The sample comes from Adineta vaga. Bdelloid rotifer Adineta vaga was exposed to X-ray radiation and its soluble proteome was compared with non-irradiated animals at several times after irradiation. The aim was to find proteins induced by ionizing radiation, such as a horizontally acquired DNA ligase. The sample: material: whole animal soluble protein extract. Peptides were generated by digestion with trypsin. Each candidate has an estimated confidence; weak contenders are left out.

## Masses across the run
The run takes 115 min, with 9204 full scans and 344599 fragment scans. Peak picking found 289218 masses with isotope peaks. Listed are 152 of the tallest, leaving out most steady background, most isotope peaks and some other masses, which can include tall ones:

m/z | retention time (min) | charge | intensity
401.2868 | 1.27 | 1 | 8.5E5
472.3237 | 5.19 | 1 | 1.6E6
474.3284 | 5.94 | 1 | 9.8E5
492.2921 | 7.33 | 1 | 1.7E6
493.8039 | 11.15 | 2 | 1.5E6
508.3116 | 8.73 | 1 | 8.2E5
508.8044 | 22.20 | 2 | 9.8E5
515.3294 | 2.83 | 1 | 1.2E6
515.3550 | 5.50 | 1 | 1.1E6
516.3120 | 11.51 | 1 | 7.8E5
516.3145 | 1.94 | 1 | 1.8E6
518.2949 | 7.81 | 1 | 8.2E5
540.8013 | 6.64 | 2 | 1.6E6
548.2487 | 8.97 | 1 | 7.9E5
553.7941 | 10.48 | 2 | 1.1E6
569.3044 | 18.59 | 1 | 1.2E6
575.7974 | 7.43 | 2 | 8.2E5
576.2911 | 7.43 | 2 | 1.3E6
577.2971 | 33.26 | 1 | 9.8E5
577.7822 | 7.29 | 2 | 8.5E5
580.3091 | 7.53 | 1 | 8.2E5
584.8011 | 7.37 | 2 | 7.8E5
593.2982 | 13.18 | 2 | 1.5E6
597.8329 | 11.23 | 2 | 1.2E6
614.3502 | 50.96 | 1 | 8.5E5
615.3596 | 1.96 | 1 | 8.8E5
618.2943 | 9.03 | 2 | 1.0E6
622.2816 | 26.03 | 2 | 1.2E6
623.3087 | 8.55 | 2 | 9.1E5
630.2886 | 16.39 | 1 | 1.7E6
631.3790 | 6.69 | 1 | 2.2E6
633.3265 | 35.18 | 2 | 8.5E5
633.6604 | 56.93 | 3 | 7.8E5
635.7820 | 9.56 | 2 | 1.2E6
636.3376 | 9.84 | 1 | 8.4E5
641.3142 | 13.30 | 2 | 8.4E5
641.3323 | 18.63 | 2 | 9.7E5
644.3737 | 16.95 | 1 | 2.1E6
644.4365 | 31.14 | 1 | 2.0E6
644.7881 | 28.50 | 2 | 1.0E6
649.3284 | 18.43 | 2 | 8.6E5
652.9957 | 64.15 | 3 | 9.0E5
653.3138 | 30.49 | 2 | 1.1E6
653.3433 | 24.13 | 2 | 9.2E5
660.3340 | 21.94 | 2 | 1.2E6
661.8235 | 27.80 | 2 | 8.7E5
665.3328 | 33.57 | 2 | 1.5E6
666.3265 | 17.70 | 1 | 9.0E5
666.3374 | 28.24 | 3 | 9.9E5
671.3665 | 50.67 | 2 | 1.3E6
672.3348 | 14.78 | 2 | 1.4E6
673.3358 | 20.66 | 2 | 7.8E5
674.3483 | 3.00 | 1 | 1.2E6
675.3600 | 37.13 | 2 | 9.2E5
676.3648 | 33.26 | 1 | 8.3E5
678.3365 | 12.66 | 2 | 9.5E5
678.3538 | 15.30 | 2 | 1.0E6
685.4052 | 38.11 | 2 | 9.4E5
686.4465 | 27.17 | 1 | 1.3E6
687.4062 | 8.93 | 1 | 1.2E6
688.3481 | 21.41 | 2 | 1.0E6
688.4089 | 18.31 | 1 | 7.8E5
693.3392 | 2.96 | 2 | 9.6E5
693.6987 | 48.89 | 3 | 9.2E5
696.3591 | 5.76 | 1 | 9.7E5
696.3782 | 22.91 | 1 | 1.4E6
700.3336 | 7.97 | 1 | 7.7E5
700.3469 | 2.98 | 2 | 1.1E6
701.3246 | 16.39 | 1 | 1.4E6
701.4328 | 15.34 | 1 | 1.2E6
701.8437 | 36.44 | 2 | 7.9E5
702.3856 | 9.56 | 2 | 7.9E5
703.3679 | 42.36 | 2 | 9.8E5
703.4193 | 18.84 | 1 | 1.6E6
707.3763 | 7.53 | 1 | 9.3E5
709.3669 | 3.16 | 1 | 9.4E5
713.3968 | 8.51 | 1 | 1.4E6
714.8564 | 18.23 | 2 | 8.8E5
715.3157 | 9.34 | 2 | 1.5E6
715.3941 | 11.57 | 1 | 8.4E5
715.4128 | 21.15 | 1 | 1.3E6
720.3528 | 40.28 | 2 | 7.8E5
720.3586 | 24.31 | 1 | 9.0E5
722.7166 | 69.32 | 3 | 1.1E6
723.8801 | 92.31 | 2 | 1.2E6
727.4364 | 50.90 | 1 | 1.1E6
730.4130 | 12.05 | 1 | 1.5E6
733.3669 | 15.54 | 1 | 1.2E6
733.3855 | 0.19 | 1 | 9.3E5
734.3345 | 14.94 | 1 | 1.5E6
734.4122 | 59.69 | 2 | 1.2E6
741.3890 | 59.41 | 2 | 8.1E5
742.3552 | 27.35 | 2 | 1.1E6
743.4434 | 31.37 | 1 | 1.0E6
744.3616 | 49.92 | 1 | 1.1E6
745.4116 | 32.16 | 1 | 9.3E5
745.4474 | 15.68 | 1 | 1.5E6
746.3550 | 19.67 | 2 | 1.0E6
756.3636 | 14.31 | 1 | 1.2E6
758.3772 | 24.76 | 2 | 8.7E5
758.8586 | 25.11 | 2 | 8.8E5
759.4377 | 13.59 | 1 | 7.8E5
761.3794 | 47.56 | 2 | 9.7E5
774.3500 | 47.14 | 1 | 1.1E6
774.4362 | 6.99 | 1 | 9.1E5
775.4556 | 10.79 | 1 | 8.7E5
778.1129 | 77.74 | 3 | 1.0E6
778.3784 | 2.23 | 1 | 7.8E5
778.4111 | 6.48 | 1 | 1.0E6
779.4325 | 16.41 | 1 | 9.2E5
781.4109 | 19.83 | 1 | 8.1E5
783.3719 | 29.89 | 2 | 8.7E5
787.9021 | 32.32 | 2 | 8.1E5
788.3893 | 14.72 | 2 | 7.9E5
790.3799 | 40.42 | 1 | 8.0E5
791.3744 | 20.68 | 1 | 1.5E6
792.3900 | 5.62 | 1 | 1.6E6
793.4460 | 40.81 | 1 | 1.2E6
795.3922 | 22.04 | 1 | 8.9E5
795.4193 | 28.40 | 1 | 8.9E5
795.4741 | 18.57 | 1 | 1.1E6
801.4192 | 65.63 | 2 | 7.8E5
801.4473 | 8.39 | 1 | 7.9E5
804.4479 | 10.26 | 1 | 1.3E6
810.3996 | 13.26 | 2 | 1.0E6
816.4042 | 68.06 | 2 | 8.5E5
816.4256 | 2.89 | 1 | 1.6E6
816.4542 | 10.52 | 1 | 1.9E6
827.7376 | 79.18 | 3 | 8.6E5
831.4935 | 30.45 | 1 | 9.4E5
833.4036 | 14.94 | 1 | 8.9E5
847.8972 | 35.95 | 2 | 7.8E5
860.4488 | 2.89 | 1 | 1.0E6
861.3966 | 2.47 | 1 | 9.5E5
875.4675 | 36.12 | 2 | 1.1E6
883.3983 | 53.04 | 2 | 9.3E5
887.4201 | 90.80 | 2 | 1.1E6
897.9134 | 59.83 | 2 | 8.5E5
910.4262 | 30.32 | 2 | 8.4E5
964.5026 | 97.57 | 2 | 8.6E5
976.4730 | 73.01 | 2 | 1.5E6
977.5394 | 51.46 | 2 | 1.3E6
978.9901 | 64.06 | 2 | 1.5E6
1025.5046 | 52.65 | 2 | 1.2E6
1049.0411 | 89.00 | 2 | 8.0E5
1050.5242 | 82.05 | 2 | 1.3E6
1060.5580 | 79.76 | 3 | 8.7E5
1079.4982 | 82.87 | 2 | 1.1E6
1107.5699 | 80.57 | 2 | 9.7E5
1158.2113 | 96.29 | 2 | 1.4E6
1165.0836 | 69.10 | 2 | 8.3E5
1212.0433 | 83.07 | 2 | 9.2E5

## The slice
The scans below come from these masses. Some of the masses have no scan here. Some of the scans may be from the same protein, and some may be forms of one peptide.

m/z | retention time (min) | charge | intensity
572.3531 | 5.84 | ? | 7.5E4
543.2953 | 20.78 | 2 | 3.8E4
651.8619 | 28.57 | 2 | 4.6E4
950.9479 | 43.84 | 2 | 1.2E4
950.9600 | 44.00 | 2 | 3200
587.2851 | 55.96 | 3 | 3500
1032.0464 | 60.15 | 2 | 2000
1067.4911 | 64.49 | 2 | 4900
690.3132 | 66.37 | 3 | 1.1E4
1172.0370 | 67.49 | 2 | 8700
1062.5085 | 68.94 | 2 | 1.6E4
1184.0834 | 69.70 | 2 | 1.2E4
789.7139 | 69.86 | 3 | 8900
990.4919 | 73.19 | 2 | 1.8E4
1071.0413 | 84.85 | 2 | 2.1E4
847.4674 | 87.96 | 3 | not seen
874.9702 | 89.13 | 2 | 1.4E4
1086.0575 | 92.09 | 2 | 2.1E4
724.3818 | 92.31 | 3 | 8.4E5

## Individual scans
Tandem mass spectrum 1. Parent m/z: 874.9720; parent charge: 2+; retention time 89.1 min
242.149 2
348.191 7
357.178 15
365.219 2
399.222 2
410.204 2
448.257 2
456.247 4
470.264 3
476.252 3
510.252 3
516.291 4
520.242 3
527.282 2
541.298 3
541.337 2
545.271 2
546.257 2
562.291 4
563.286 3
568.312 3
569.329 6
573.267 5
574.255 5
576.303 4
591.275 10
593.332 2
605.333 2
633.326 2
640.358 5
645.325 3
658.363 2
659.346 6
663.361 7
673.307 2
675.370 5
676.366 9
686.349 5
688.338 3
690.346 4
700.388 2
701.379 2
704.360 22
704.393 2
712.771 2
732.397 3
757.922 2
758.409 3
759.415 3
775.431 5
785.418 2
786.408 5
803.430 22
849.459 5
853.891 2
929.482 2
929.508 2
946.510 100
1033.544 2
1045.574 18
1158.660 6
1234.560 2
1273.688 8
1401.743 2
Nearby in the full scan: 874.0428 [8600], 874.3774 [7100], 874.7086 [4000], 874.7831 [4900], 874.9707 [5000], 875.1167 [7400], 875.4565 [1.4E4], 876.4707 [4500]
Ions assigned: 516.291: y4 | 663.361: y5 | 849.459: y7 | 946.510: y8 | 1045.574: y9 | 1158.660: y10 | 1273.688: y11 | 1401.743: y12 | 701.379: y12++ | 757.922: y13++ | 348.191: b3 | 476.252: b4 | 591.275: b5 | 704.360: b6 | 803.430: b7 | 929.482: y8-NH3 | 573.267: b5-H2O | 574.255: b5-NH3 | 686.349: b6-H2O | 785.418: b7-H2O | 786.408: b7-NH3 | 448.257: a4 | 563.286: a5 | 676.366: a6 | 775.431: a7 | 242.149: int LQ | 357.178: int LQD | 456.247: int QDLV | 470.264: int LQDL | 520.242: int YLQD | 545.271: int PSVFN
Assignment: AYLQDLVPSVFNNLR
Conf.: 99%
From: Uncharacterized protein (XAT740_LOCUS37509, A0A815QH37, Adineta ricciae)

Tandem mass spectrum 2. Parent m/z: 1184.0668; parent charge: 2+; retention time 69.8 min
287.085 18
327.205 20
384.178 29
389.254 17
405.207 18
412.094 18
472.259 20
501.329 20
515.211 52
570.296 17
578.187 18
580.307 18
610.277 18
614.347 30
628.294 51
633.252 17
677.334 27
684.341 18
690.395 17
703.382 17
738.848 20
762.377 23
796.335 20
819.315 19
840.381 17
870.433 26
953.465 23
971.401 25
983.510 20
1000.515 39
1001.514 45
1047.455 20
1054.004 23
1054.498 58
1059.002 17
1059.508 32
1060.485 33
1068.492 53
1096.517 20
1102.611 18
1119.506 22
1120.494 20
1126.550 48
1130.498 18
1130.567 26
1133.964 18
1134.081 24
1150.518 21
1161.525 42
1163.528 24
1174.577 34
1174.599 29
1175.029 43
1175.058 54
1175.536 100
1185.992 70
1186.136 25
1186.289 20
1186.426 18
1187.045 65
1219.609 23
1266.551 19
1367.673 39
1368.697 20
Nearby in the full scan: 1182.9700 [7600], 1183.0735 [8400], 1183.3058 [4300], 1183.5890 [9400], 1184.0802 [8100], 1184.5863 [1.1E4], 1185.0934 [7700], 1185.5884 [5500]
Ions assigned: 405.207: y3 | 703.382: y6 | 953.465: y8 | 870.433: y15++ | 983.510: y17++ | 1126.550: y20++ | 515.211: b5 | 628.294: b6 | 610.277: b6-H2O | 1175.058: prec-H2O++ | 1175.536: prec-NH3++
Assignment: DGNDLLSTFSVHQSYLANTER
Conf.: 90%
From: Uncharacterized protein (EDS130_LOCUS10094, A0A814EHQ6, Adineta ricciae)

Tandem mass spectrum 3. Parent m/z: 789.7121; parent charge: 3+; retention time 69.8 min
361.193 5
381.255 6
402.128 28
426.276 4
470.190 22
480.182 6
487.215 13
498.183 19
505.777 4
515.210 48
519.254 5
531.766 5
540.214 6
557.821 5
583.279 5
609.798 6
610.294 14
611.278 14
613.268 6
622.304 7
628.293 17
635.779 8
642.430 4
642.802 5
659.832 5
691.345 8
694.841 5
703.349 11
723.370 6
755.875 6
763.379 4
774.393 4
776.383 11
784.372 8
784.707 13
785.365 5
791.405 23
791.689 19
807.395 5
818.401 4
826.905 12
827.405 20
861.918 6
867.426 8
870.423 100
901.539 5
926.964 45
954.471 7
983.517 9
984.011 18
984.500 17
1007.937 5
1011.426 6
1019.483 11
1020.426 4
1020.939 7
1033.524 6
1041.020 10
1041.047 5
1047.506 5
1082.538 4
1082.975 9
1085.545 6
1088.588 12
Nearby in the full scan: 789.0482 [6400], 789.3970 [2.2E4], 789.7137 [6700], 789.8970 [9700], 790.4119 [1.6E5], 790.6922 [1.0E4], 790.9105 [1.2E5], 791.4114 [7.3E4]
Same neutral mass as scan 2, at another charge and at about the same time. The peaks in common include scan 2's b5, b6, y15++ and y17++.
Ions assigned: 519.254: y4 | 609.798: y10++ | 776.383: y13++ | 826.905: y14++ | 870.423: y15++ | 926.964: y16++ | 983.517: y17++ | 1041.020: y18++ | 402.128: b4 | 515.210: b5 | 628.293: b6 | 818.401: y14-NH3++ | 861.918: y15-NH3++ | 498.183: b5-NH3 | 487.215: a5 | 827.405: y14++ isotope | 984.011: y17++ isotope
Assignment: DGNDLLSTFSVHQSYLANTER
Conf.: 90%
From: Uncharacterized protein (EDS130_LOCUS10094, A0A814EHQ6, Adineta ricciae)

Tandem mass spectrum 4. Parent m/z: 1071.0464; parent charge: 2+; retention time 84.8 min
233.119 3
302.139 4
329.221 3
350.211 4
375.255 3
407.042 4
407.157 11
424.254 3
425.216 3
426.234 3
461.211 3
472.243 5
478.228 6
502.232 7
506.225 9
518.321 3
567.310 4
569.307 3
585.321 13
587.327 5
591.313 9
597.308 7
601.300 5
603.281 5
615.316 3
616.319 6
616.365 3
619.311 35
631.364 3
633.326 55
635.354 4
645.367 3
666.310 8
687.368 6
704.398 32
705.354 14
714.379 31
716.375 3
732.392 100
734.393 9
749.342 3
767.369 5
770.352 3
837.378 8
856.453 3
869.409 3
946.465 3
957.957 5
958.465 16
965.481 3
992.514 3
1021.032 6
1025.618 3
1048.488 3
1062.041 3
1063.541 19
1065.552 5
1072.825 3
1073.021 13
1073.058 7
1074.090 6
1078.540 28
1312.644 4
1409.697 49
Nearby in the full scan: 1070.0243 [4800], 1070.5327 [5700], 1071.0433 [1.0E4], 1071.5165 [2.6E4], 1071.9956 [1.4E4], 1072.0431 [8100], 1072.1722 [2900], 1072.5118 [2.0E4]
Ions assigned: 666.310: y6 | 767.369: y7 | 1078.540: y10 | 1312.644: y12 | 1409.697: y13 | 705.354: y13++ | 957.957: y18++ | 633.326: b6 | 732.392: b7 | 992.514: b9 | 1063.541: b10 | 749.342: y7-H2O | 615.316: b6-H2O | 714.379: b7-H2O | 704.398: a7 | 1062.041: prec-H2O++ | 407.157: int FGSD
Assignment: ILFGSDVPYAPLTTAMDTTK
Conf.: 90%
From: 2-amino-3-carboxymuconate-6-semialdehyde decarboxylase (B3G487, Adineta vaga)

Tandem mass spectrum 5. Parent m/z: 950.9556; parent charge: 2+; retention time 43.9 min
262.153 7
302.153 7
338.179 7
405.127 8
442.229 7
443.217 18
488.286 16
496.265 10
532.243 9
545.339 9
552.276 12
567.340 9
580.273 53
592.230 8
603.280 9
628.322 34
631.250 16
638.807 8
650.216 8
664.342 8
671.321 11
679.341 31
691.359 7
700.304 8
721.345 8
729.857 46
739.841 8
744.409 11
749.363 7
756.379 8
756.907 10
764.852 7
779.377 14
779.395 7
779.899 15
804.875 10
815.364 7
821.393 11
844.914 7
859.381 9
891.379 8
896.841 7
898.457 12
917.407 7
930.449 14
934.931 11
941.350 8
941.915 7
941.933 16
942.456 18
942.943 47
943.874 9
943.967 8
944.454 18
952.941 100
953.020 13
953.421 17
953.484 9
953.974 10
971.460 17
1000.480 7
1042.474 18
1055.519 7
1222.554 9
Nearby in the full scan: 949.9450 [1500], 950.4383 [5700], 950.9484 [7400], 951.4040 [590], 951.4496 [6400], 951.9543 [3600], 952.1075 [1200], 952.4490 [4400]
Ions assigned: 488.286: y4 | 744.409: y6 | 930.449: y8 | 1222.554: y10 | 729.857: y12++ | 779.395: y13++ | 443.217: b4 | 580.273: b5 | 679.341: b6 | 971.460: b8 | 1042.474: b9 | 603.280: y10-NH3++ | 721.345: y12-NH3++ | 953.421: b8-H2O | 941.933: prec-H2O++ | 942.456: prec-NH3++
Assignment: DVEVHVEYADQQNINK
Conf.: 99%
From: Prefoldin subunit 4 (EDS130_LOCUS32787, A0A815GSG9, Adineta ricciae)

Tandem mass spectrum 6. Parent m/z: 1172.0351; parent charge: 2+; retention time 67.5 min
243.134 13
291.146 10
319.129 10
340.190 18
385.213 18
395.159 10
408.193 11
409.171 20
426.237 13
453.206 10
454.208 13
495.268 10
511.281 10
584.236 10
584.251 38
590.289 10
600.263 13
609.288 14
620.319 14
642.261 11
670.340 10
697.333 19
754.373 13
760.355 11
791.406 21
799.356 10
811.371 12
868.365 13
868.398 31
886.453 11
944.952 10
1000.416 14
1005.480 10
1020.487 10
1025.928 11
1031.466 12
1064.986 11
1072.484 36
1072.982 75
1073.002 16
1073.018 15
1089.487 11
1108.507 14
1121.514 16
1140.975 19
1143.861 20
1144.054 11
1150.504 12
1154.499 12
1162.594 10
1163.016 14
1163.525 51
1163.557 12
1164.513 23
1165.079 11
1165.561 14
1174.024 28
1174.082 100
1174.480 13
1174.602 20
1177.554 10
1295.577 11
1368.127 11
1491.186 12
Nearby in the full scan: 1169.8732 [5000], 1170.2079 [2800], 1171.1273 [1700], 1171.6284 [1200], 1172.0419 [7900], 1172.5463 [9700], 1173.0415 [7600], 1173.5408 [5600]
Ions assigned: none
Assignment: not identified

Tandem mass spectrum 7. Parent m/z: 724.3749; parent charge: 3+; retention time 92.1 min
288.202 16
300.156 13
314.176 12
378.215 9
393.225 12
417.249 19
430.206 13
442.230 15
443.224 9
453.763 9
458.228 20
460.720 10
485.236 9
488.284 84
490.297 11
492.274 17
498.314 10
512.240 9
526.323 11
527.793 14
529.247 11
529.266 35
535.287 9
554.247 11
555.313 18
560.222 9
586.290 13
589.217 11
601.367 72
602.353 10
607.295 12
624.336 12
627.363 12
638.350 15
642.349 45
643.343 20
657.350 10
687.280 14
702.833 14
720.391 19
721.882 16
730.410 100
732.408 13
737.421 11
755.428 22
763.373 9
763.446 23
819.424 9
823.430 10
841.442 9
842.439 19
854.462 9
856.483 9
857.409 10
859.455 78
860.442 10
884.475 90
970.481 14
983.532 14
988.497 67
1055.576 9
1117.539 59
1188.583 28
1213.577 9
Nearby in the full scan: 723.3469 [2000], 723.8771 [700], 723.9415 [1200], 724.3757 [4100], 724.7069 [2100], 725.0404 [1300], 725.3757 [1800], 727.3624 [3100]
Ions assigned: 288.202: y2 | 417.249: y3 | 488.284: y4 | 601.367: y5 | 730.410: y6 | 859.455: y7 | 988.497: y8 | 1117.539: y9 | 1188.583: y10 | 458.228: b4 | 529.266: b5 | 642.349: b6 | 755.428: b7 | 884.475: b8 | 983.532: b9 | 841.442: y7-H2O | 842.439: y7-NH3 | 970.481: y8-H2O | 512.240: b5-NH3 | 624.336: b6-H2O | 737.421: b7-H2O | 856.483: a8 | 300.156: int EVA | 442.230: int EQAL
Assignment: TVEQALIEVAEEEELAEIR
Conf.: 99%
From: Uncharacterized protein (XAT740_LOCUS37509, A0A815QH37, Adineta ricciae)

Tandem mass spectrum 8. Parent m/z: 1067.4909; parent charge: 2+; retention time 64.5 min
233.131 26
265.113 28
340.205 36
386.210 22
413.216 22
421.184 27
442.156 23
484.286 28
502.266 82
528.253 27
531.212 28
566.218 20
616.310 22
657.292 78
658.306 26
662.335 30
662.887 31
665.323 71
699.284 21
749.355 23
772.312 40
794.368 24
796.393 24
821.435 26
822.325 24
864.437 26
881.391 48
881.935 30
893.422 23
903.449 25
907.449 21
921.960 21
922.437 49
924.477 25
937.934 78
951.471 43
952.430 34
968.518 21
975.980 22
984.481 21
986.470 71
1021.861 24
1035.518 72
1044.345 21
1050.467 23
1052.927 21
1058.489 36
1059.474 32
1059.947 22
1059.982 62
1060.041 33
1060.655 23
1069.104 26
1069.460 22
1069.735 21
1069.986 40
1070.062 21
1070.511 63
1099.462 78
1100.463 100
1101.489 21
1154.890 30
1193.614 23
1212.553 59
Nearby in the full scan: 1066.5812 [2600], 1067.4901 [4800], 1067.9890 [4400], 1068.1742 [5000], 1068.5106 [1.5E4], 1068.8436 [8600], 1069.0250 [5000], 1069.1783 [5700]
Ions assigned: 1099.462: y9 | 1212.553: y10 | 502.266: b4 | 665.323: b5 | 794.368: b6 | 922.437: b7 | 1035.518: b8 | 233.131: a2 | 1058.489: prec-H2O++ | 1100.463: y9 isotope
Assignment: YPLQYEQLPSEDETYMK
Conf.: 70%
Close rivals: other - 30%
From: Peptidase C1A papain C-terminal domain-containing protein (EDS130_LOCUS36246, A0A815L351, Adineta ricciae), if the peptide is right

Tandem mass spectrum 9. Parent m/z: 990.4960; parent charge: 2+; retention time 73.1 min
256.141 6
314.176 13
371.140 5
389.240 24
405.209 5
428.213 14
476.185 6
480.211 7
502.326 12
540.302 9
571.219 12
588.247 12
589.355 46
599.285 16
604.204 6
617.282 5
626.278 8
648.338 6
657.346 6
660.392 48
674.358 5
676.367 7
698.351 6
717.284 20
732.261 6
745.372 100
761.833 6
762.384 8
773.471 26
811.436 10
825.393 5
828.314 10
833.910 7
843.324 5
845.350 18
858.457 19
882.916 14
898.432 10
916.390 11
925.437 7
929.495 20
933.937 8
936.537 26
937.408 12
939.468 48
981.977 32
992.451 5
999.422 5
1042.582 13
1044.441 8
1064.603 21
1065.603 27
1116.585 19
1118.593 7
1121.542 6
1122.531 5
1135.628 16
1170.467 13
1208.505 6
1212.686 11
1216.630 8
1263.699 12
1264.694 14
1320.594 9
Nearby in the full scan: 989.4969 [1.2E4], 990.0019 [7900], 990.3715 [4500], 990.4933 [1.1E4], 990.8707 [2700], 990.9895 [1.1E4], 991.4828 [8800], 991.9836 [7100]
Ions assigned: none
Assignment: no peptide assigned

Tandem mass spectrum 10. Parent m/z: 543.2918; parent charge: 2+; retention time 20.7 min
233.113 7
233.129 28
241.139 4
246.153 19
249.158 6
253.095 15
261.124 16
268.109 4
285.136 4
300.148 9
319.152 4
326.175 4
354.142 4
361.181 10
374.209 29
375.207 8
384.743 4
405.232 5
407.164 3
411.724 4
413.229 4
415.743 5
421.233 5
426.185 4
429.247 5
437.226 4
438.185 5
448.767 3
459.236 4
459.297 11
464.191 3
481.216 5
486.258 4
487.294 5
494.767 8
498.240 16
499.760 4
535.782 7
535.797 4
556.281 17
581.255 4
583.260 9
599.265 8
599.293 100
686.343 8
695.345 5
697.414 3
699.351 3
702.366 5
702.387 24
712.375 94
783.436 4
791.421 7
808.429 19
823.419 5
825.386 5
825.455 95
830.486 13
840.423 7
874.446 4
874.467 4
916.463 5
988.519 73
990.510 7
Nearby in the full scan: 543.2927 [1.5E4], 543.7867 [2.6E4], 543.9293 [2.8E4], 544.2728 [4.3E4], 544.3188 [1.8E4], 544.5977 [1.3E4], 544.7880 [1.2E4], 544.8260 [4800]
Ions assigned: none
Assignment: none found

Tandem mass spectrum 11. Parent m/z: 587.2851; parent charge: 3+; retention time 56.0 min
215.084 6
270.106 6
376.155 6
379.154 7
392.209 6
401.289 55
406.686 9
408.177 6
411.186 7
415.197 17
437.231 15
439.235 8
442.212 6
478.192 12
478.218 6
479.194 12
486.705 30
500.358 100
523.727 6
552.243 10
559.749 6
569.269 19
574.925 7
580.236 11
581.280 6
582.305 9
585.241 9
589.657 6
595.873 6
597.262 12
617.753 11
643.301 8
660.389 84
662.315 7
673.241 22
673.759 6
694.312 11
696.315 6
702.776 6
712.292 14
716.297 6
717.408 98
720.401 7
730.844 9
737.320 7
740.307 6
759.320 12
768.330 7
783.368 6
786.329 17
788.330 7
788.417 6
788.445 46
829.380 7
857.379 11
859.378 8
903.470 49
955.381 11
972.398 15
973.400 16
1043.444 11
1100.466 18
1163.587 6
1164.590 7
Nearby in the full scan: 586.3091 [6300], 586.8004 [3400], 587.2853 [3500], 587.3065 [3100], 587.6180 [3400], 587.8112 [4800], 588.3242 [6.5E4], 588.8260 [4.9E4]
Ions assigned: 401.289: y3 | 500.358: y4 | 660.389: y5 | 717.408: y6 | 788.445: y7 | 903.470: y8 | 1163.587: y10 | 582.305: y10++ | 662.315: y11++ | 730.844: y12++ | 437.231: b3 | 597.262: b4 | 694.312: b5 | 857.379: b6 | 972.398: b7 | 486.705: b7++ | 1043.444: b8 | 1100.466: b9 | 569.269: a4 | 829.380: a6 | 581.280: prec-H2O+++ | 973.400: b7 isotope | 1164.590: y10 isotope
Assignment: WLHC[+57.0215]PYDAGC[+57.0215]VLIR
Conf.: 99%
From: Uncharacterized protein (EDS130_LOCUS10094, A0A814EHQ6, Adineta ricciae)

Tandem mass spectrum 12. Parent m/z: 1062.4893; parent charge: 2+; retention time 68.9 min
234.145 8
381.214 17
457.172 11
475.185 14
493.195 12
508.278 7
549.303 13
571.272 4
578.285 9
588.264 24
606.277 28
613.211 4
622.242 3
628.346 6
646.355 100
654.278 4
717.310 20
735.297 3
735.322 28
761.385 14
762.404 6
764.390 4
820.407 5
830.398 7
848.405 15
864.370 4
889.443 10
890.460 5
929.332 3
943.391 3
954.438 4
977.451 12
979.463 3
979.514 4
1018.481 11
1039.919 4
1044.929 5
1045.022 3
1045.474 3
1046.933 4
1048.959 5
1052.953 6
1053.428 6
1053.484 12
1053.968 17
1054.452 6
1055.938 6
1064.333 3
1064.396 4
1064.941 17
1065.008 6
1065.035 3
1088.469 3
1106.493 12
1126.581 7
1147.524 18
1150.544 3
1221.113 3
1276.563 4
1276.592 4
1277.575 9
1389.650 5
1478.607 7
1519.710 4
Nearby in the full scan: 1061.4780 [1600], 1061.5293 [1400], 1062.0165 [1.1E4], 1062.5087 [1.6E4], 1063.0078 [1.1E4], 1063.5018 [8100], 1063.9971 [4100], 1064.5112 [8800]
Ions assigned: 234.145: y2 | 381.214: y3 | 549.303: y5 | 646.355: y6 | 761.385: y7 | 889.443: y8 | 1018.481: y9 | 1147.524: y10 | 1276.563: y11 | 1389.650: y12 | 493.195: b4 | 606.277: b5 | 735.322: b6 | 848.405: b7 | 977.451: b8 | 1106.493: b9 | 1478.607: b12 | 628.346: y6-H2O | 475.185: b4-H2O | 588.264: b5-H2O | 717.310: b6-H2O | 830.398: b7-H2O | 1088.469: b9-H2O | 578.285: a5 | 820.407: a7 | 1053.484: prec-H2O++ | 1053.968: prec-NH3++
Assignment: EFDTIELEEEQDPPAFSK
Conf.: 99%
From: B-related factor 1 (EDS130_LOCUS19127, A0A814N191, Adineta ricciae)

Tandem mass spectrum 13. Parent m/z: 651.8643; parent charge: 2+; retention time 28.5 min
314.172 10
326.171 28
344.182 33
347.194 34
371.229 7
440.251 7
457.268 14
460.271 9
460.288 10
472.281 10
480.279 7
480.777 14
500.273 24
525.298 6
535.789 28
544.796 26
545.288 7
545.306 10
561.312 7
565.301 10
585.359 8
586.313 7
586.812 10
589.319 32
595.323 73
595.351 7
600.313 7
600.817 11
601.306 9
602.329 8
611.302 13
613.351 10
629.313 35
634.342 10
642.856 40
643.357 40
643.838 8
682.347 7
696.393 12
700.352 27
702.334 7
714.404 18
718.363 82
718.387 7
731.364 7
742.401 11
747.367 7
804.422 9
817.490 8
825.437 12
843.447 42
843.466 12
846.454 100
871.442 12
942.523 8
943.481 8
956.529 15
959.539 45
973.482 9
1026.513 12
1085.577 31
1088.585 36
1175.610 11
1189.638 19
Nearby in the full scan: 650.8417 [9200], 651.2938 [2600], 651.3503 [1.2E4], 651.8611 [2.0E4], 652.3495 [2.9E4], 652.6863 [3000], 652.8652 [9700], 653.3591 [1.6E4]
Ions assigned: 347.194: y3 | 460.271: y4 | 589.319: y5 | 718.363: y6 | 846.454: y7 | 959.539: y8 | 480.279: y8++ | 1088.585: y9 | 544.796: y9++ | 1189.638: y10 | 595.323: y10++ | 344.182: b3 | 457.268: b4 | 585.359: b5 | 714.404: b6 | 843.447: b7 | 956.529: b8 | 1085.577: b9 | 700.352: y6-H2O | 942.523: y8-NH3 | 535.789: y9-H2O++ | 586.313: y10-H2O++ | 586.812: y10-NH3++ | 326.171: b3-H2O | 696.393: b6-H2O | 825.437: b7-H2O | 642.856: prec-H2O++ | 643.357: prec-NH3++ | 314.172: int IEA | 371.229: int ELK | 500.273: int ELKE
Assignment: LTELKEEIEAK
Conf.: 99%
From: Prefoldin subunit 4 (EDS130_LOCUS32787, A0A815GSG9, Adineta ricciae)

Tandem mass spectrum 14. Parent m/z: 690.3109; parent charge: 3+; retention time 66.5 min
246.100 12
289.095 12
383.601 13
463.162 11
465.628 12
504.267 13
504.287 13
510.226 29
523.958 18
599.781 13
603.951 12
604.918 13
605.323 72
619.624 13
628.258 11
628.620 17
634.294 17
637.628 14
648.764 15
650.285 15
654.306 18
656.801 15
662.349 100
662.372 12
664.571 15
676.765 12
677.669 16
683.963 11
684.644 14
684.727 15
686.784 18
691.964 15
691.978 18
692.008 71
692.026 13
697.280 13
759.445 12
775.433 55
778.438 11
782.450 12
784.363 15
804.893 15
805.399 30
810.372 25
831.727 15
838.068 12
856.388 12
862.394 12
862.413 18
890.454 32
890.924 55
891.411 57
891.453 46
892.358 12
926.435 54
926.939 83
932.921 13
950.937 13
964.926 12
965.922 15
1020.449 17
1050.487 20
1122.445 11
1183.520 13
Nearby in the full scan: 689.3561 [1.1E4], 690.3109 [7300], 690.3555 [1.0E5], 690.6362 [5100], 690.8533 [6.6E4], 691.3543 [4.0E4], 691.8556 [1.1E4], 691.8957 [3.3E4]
Ions assigned: 605.323: y5 | 662.349: y6 | 775.433: y7 | 890.454: y8 | 1050.487: y9 | 804.893: y13++ | 862.413: y14++ | 890.924: y15++ | 926.435: y16++ | 289.095: b3 | 510.226: b9++ | 684.644: prec-NH3+++ | 926.939: y16++ isotope
Assignment: GC[+57.0215]AGDKPWFC[+57.0215]DLGSE[+14.0157]LSR
Conf.: 75%
Close rivals: GC[+57.0215]AGDKPWFC[+57.0215]DLGSELSR[+14.0157] - 5%; other - 20%
From: Uncharacterized protein (EDS130_LOCUS10094, A0A814EHQ6, Adineta ricciae), if the peptide is right

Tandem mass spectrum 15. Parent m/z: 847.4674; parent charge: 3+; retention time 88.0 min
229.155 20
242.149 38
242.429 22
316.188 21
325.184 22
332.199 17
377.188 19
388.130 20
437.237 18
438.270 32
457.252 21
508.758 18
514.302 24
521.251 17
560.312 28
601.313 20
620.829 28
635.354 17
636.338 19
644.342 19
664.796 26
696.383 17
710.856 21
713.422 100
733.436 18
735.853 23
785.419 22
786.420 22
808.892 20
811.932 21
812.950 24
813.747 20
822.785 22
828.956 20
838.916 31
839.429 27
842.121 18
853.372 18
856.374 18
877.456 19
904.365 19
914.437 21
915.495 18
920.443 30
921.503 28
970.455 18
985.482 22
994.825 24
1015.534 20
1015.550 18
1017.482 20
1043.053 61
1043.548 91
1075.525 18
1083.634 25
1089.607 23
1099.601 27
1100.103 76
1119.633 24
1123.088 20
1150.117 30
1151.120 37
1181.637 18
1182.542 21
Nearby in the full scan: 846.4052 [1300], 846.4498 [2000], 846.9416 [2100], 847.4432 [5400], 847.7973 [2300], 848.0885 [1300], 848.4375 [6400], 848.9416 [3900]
Ions assigned: 1043.053: y19++ | 1099.601: y20++ | 1150.117: y21++ | 242.149: b3 | 713.422: b8 | 325.184: b4-H2O | 438.270: b5-H2O | 1043.548: y19++ isotope
Assignment: GALTLGTVYASPHDAFIIPELNLK
Conf.: 60%
Close rivals: other - 40%
From: Anaphase-promoting complex subunit 1 (EDS130_LOCUS3591, A0A813R7D9, Adineta ricciae), if the peptide is right

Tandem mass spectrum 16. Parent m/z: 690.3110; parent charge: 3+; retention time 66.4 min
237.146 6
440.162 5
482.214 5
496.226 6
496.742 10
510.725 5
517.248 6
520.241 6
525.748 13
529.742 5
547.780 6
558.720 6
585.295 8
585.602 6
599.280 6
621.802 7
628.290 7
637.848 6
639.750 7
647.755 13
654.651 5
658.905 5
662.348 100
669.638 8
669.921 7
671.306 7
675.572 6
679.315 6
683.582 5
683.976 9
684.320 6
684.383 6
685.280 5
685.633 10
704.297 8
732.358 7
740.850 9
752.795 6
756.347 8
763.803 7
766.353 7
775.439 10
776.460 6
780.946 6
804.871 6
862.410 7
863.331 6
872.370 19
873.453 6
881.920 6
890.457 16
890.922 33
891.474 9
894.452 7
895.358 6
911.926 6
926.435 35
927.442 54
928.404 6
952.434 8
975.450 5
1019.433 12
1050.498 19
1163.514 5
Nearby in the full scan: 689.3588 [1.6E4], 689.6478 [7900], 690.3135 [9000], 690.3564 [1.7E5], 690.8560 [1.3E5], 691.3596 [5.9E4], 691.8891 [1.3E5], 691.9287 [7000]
Ions assigned: 662.348: y6 | 775.439: y7 | 890.457: y8 | 1050.498: y9 | 525.748: y9++ | 599.280: y10++ | 740.850: y12++ | 862.410: y14++ | 890.922: y15++ | 926.435: y16++ | 671.306: y17+++ | 872.370: b8 | 1019.433: b9 | 647.755: b11++ | 704.297: b12++ | 881.920: y15-H2O++ | 684.320: prec-H2O+++
Assignment: GC[+57.0215]AGDKPWFC[+57.0215]DLGSE[+14.0157]LSR
Conf.: 75%
Close rivals: GC[+57.0215]AGDKPWFC[+57.0215]DLGSELSR[+14.0157] - 5%; other - 20%
From: Uncharacterized protein (EDS130_LOCUS10094, A0A814EHQ6, Adineta ricciae)

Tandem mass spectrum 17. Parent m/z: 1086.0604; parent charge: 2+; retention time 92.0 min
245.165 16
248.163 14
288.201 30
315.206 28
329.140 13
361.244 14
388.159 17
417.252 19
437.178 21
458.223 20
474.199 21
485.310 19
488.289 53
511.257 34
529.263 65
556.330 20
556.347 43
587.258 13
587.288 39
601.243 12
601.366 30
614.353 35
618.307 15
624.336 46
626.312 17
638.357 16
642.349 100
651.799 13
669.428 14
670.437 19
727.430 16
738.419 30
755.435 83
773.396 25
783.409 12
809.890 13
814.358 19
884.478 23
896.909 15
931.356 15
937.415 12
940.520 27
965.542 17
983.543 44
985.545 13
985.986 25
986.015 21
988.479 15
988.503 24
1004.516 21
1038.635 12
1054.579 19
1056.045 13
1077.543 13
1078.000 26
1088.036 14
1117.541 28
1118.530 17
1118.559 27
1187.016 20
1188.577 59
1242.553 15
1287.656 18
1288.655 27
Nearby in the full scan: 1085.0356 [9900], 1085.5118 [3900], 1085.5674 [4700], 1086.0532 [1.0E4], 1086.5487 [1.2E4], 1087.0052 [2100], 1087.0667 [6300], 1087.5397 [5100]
The same neutral mass as scan 7, in a different charge state and at about the same time. The peaks in common include scan 7's b9, y2, y3, y4, y5, y8, y9 and y10.
Ions assigned: 288.201: y2 | 417.252: y3 | 488.289: y4 | 601.366: y5 | 988.503: y8 | 1117.541: y9 | 1188.577: y10 | 1287.656: y11 | 985.986: y17++ | 458.223: b4 | 529.263: b5 | 642.349: b6 | 755.435: b7 | 884.478: b8 | 983.543: b9 | 1054.579: b10 | 511.257: b5-H2O | 624.336: b6-H2O | 965.542: b9-H2O | 614.353: a6 | 1077.543: prec-NH3++ | 1288.655: y11 isotope
Assignment: TVEQALIEVAEEEELAEIR
Conf.: 99%
From: Uncharacterized protein (XAT740_LOCUS37509, A0A815QH37, Adineta ricciae)

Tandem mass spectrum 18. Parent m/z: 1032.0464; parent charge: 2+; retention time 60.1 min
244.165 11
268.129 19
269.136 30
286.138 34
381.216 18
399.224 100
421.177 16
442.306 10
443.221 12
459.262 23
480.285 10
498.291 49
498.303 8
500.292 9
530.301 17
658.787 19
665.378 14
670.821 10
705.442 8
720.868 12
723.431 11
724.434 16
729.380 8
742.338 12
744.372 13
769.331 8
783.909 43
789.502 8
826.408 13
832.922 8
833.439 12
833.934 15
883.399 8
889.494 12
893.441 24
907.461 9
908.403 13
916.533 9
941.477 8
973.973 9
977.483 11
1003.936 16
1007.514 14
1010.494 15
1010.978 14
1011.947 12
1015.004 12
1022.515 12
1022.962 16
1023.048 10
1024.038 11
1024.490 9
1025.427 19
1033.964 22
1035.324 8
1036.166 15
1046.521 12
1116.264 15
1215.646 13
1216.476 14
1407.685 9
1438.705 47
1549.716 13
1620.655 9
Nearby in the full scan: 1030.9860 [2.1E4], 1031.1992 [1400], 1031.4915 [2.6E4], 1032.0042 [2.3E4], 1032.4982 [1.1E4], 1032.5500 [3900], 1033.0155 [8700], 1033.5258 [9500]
Ions assigned: 244.165: y2 | 459.262: y4 | 530.301: y5 | 941.477: y8 | 670.821: y12++ | 832.922: y15++ | 889.494: y16++ | 286.138: b3 | 399.224: b4 | 498.291: b5 | 723.431: b7 | 1024.490: y9-H2O | 268.129: b3-H2O | 381.216: b4-H2O | 480.285: b5-H2O | 705.442: b7-H2O | 916.533: b9-H2O | 1023.048: prec-H2O++
Assignment: [+42.0106]-AATLVKPPNSTYTFASQPK
Conf.: 90%
From: Uncharacterized protein (XAT740_LOCUS37509, A0A815QH37, Adineta ricciae)

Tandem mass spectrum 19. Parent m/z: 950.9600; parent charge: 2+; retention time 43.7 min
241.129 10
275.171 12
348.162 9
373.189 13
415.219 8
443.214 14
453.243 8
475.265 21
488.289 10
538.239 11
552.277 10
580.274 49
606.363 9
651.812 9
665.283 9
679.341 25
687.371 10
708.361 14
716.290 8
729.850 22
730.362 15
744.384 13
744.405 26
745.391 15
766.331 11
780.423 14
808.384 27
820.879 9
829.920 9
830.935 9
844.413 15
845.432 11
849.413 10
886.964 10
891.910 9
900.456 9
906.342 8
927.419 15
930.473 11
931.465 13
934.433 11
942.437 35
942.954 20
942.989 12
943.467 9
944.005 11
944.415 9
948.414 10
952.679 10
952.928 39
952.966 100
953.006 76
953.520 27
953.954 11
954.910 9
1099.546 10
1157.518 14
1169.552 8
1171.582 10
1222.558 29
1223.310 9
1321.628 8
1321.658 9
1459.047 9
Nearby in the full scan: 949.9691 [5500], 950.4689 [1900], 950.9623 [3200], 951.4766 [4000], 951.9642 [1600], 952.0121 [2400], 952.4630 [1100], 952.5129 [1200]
Same precursor as scan 5 and at about the same time. Shared peaks include scan 5's b4, b5, b6, y4, y6, y10 and y12++.
Ions assigned: 488.289: y4 | 744.405: y6 | 930.473: y8 | 1222.558: y10 | 1321.628: y11 | 729.850: y12++ | 443.214: b4 | 580.274: b5 | 679.341: b6 | 808.384: b7 | 1157.518: b10 | 820.879: b14++ | 415.219: a4 | 552.277: a5 | 942.437: prec-NH3++
Assignment: DVEVHVEYADQQNINK
Conf.: 99%
From: Prefoldin subunit 4 (EDS130_LOCUS32787, A0A815GSG9, Adineta ricciae)

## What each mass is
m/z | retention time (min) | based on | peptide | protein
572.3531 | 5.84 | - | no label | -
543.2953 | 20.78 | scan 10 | no label | -
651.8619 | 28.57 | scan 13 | LTELKEEIEAK | Prefoldin subunit 4 (A0A815GSG9)
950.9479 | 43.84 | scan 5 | DVEVHVEYADQQNINK | Prefoldin subunit 4 (A0A815GSG9)
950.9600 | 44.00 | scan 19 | DVEVHVEYADQQNINK | Prefoldin subunit 4 (A0A815GSG9)
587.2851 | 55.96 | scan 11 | WLHC[+57.0215]PYDAGC[+57.0215]VLIR | Uncharacterized protein (A0A814EHQ6)
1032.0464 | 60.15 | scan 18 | [+42.0106]-AATLVKPPNSTYTFASQPK | Uncharacterized protein (A0A815QH37)
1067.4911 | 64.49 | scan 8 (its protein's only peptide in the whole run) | YPLQYEQLPSEDETYMK (uncertain) | Peptidase C1A papain C-terminal domain-containing protein (A0A815L351), if the peptide is right (rests on one peptide)
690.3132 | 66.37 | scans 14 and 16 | GC[+57.0215]AGDKPWFC[+57.0215]DLGSE[+14.0157]LSR (site uncertain) | Uncharacterized protein (A0A814EHQ6)
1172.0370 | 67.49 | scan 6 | no label | -
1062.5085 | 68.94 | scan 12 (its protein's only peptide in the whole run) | EFDTIELEEEQDPPAFSK | B-related factor 1 (A0A814N191) (rests on one peptide)
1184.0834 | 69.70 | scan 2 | DGNDLLSTFSVHQSYLANTER | Uncharacterized protein (A0A814EHQ6)
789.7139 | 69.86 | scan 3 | DGNDLLSTFSVHQSYLANTER | Uncharacterized protein (A0A814EHQ6)
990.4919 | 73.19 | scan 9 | no label | -
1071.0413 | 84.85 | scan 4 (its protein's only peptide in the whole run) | ILFGSDVPYAPLTTAMDTTK | 2-amino-3-carboxymuconate-6-semialdehyde decarboxylase (B3G487) (rests on one peptide)
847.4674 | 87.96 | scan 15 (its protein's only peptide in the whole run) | GALTLGTVYASPHDAFIIPELNLK (uncertain) | Anaphase-promoting complex subunit 1 (A0A813R7D9), if the peptide is right (rests on one peptide)
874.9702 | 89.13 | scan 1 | AYLQDLVPSVFNNLR | Uncharacterized protein (A0A815QH37)
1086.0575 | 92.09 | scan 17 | TVEQALIEVAEEEELAEIR | Uncharacterized protein (A0A815QH37)
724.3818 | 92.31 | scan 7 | TVEQALIEVAEEEELAEIR | Uncharacterized protein (A0A815QH37)

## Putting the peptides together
- Scans 1, 7, 17 and 18: 3 peptides of Uncharacterized protein (XAT740_LOCUS37509, A0A815QH37, Adineta ricciae). These scans cover residues 2-20, 183-201 and 261-275 of its 406 residues.
- Scans 2, 3, 11 and 16: 3 peptides of Uncharacterized protein (EDS130_LOCUS10094, A0A814EHQ6, Adineta ricciae). These scans cover residues 380-432 of its 571 residues. Scan 14 may belong here too.
- Scans 5, 13 and 19: 2 peptides of Prefoldin subunit 4 (EDS130_LOCUS32787, A0A815GSG9, Adineta ricciae). These scans cover residues 7-22 and 30-40 of its 133 residues.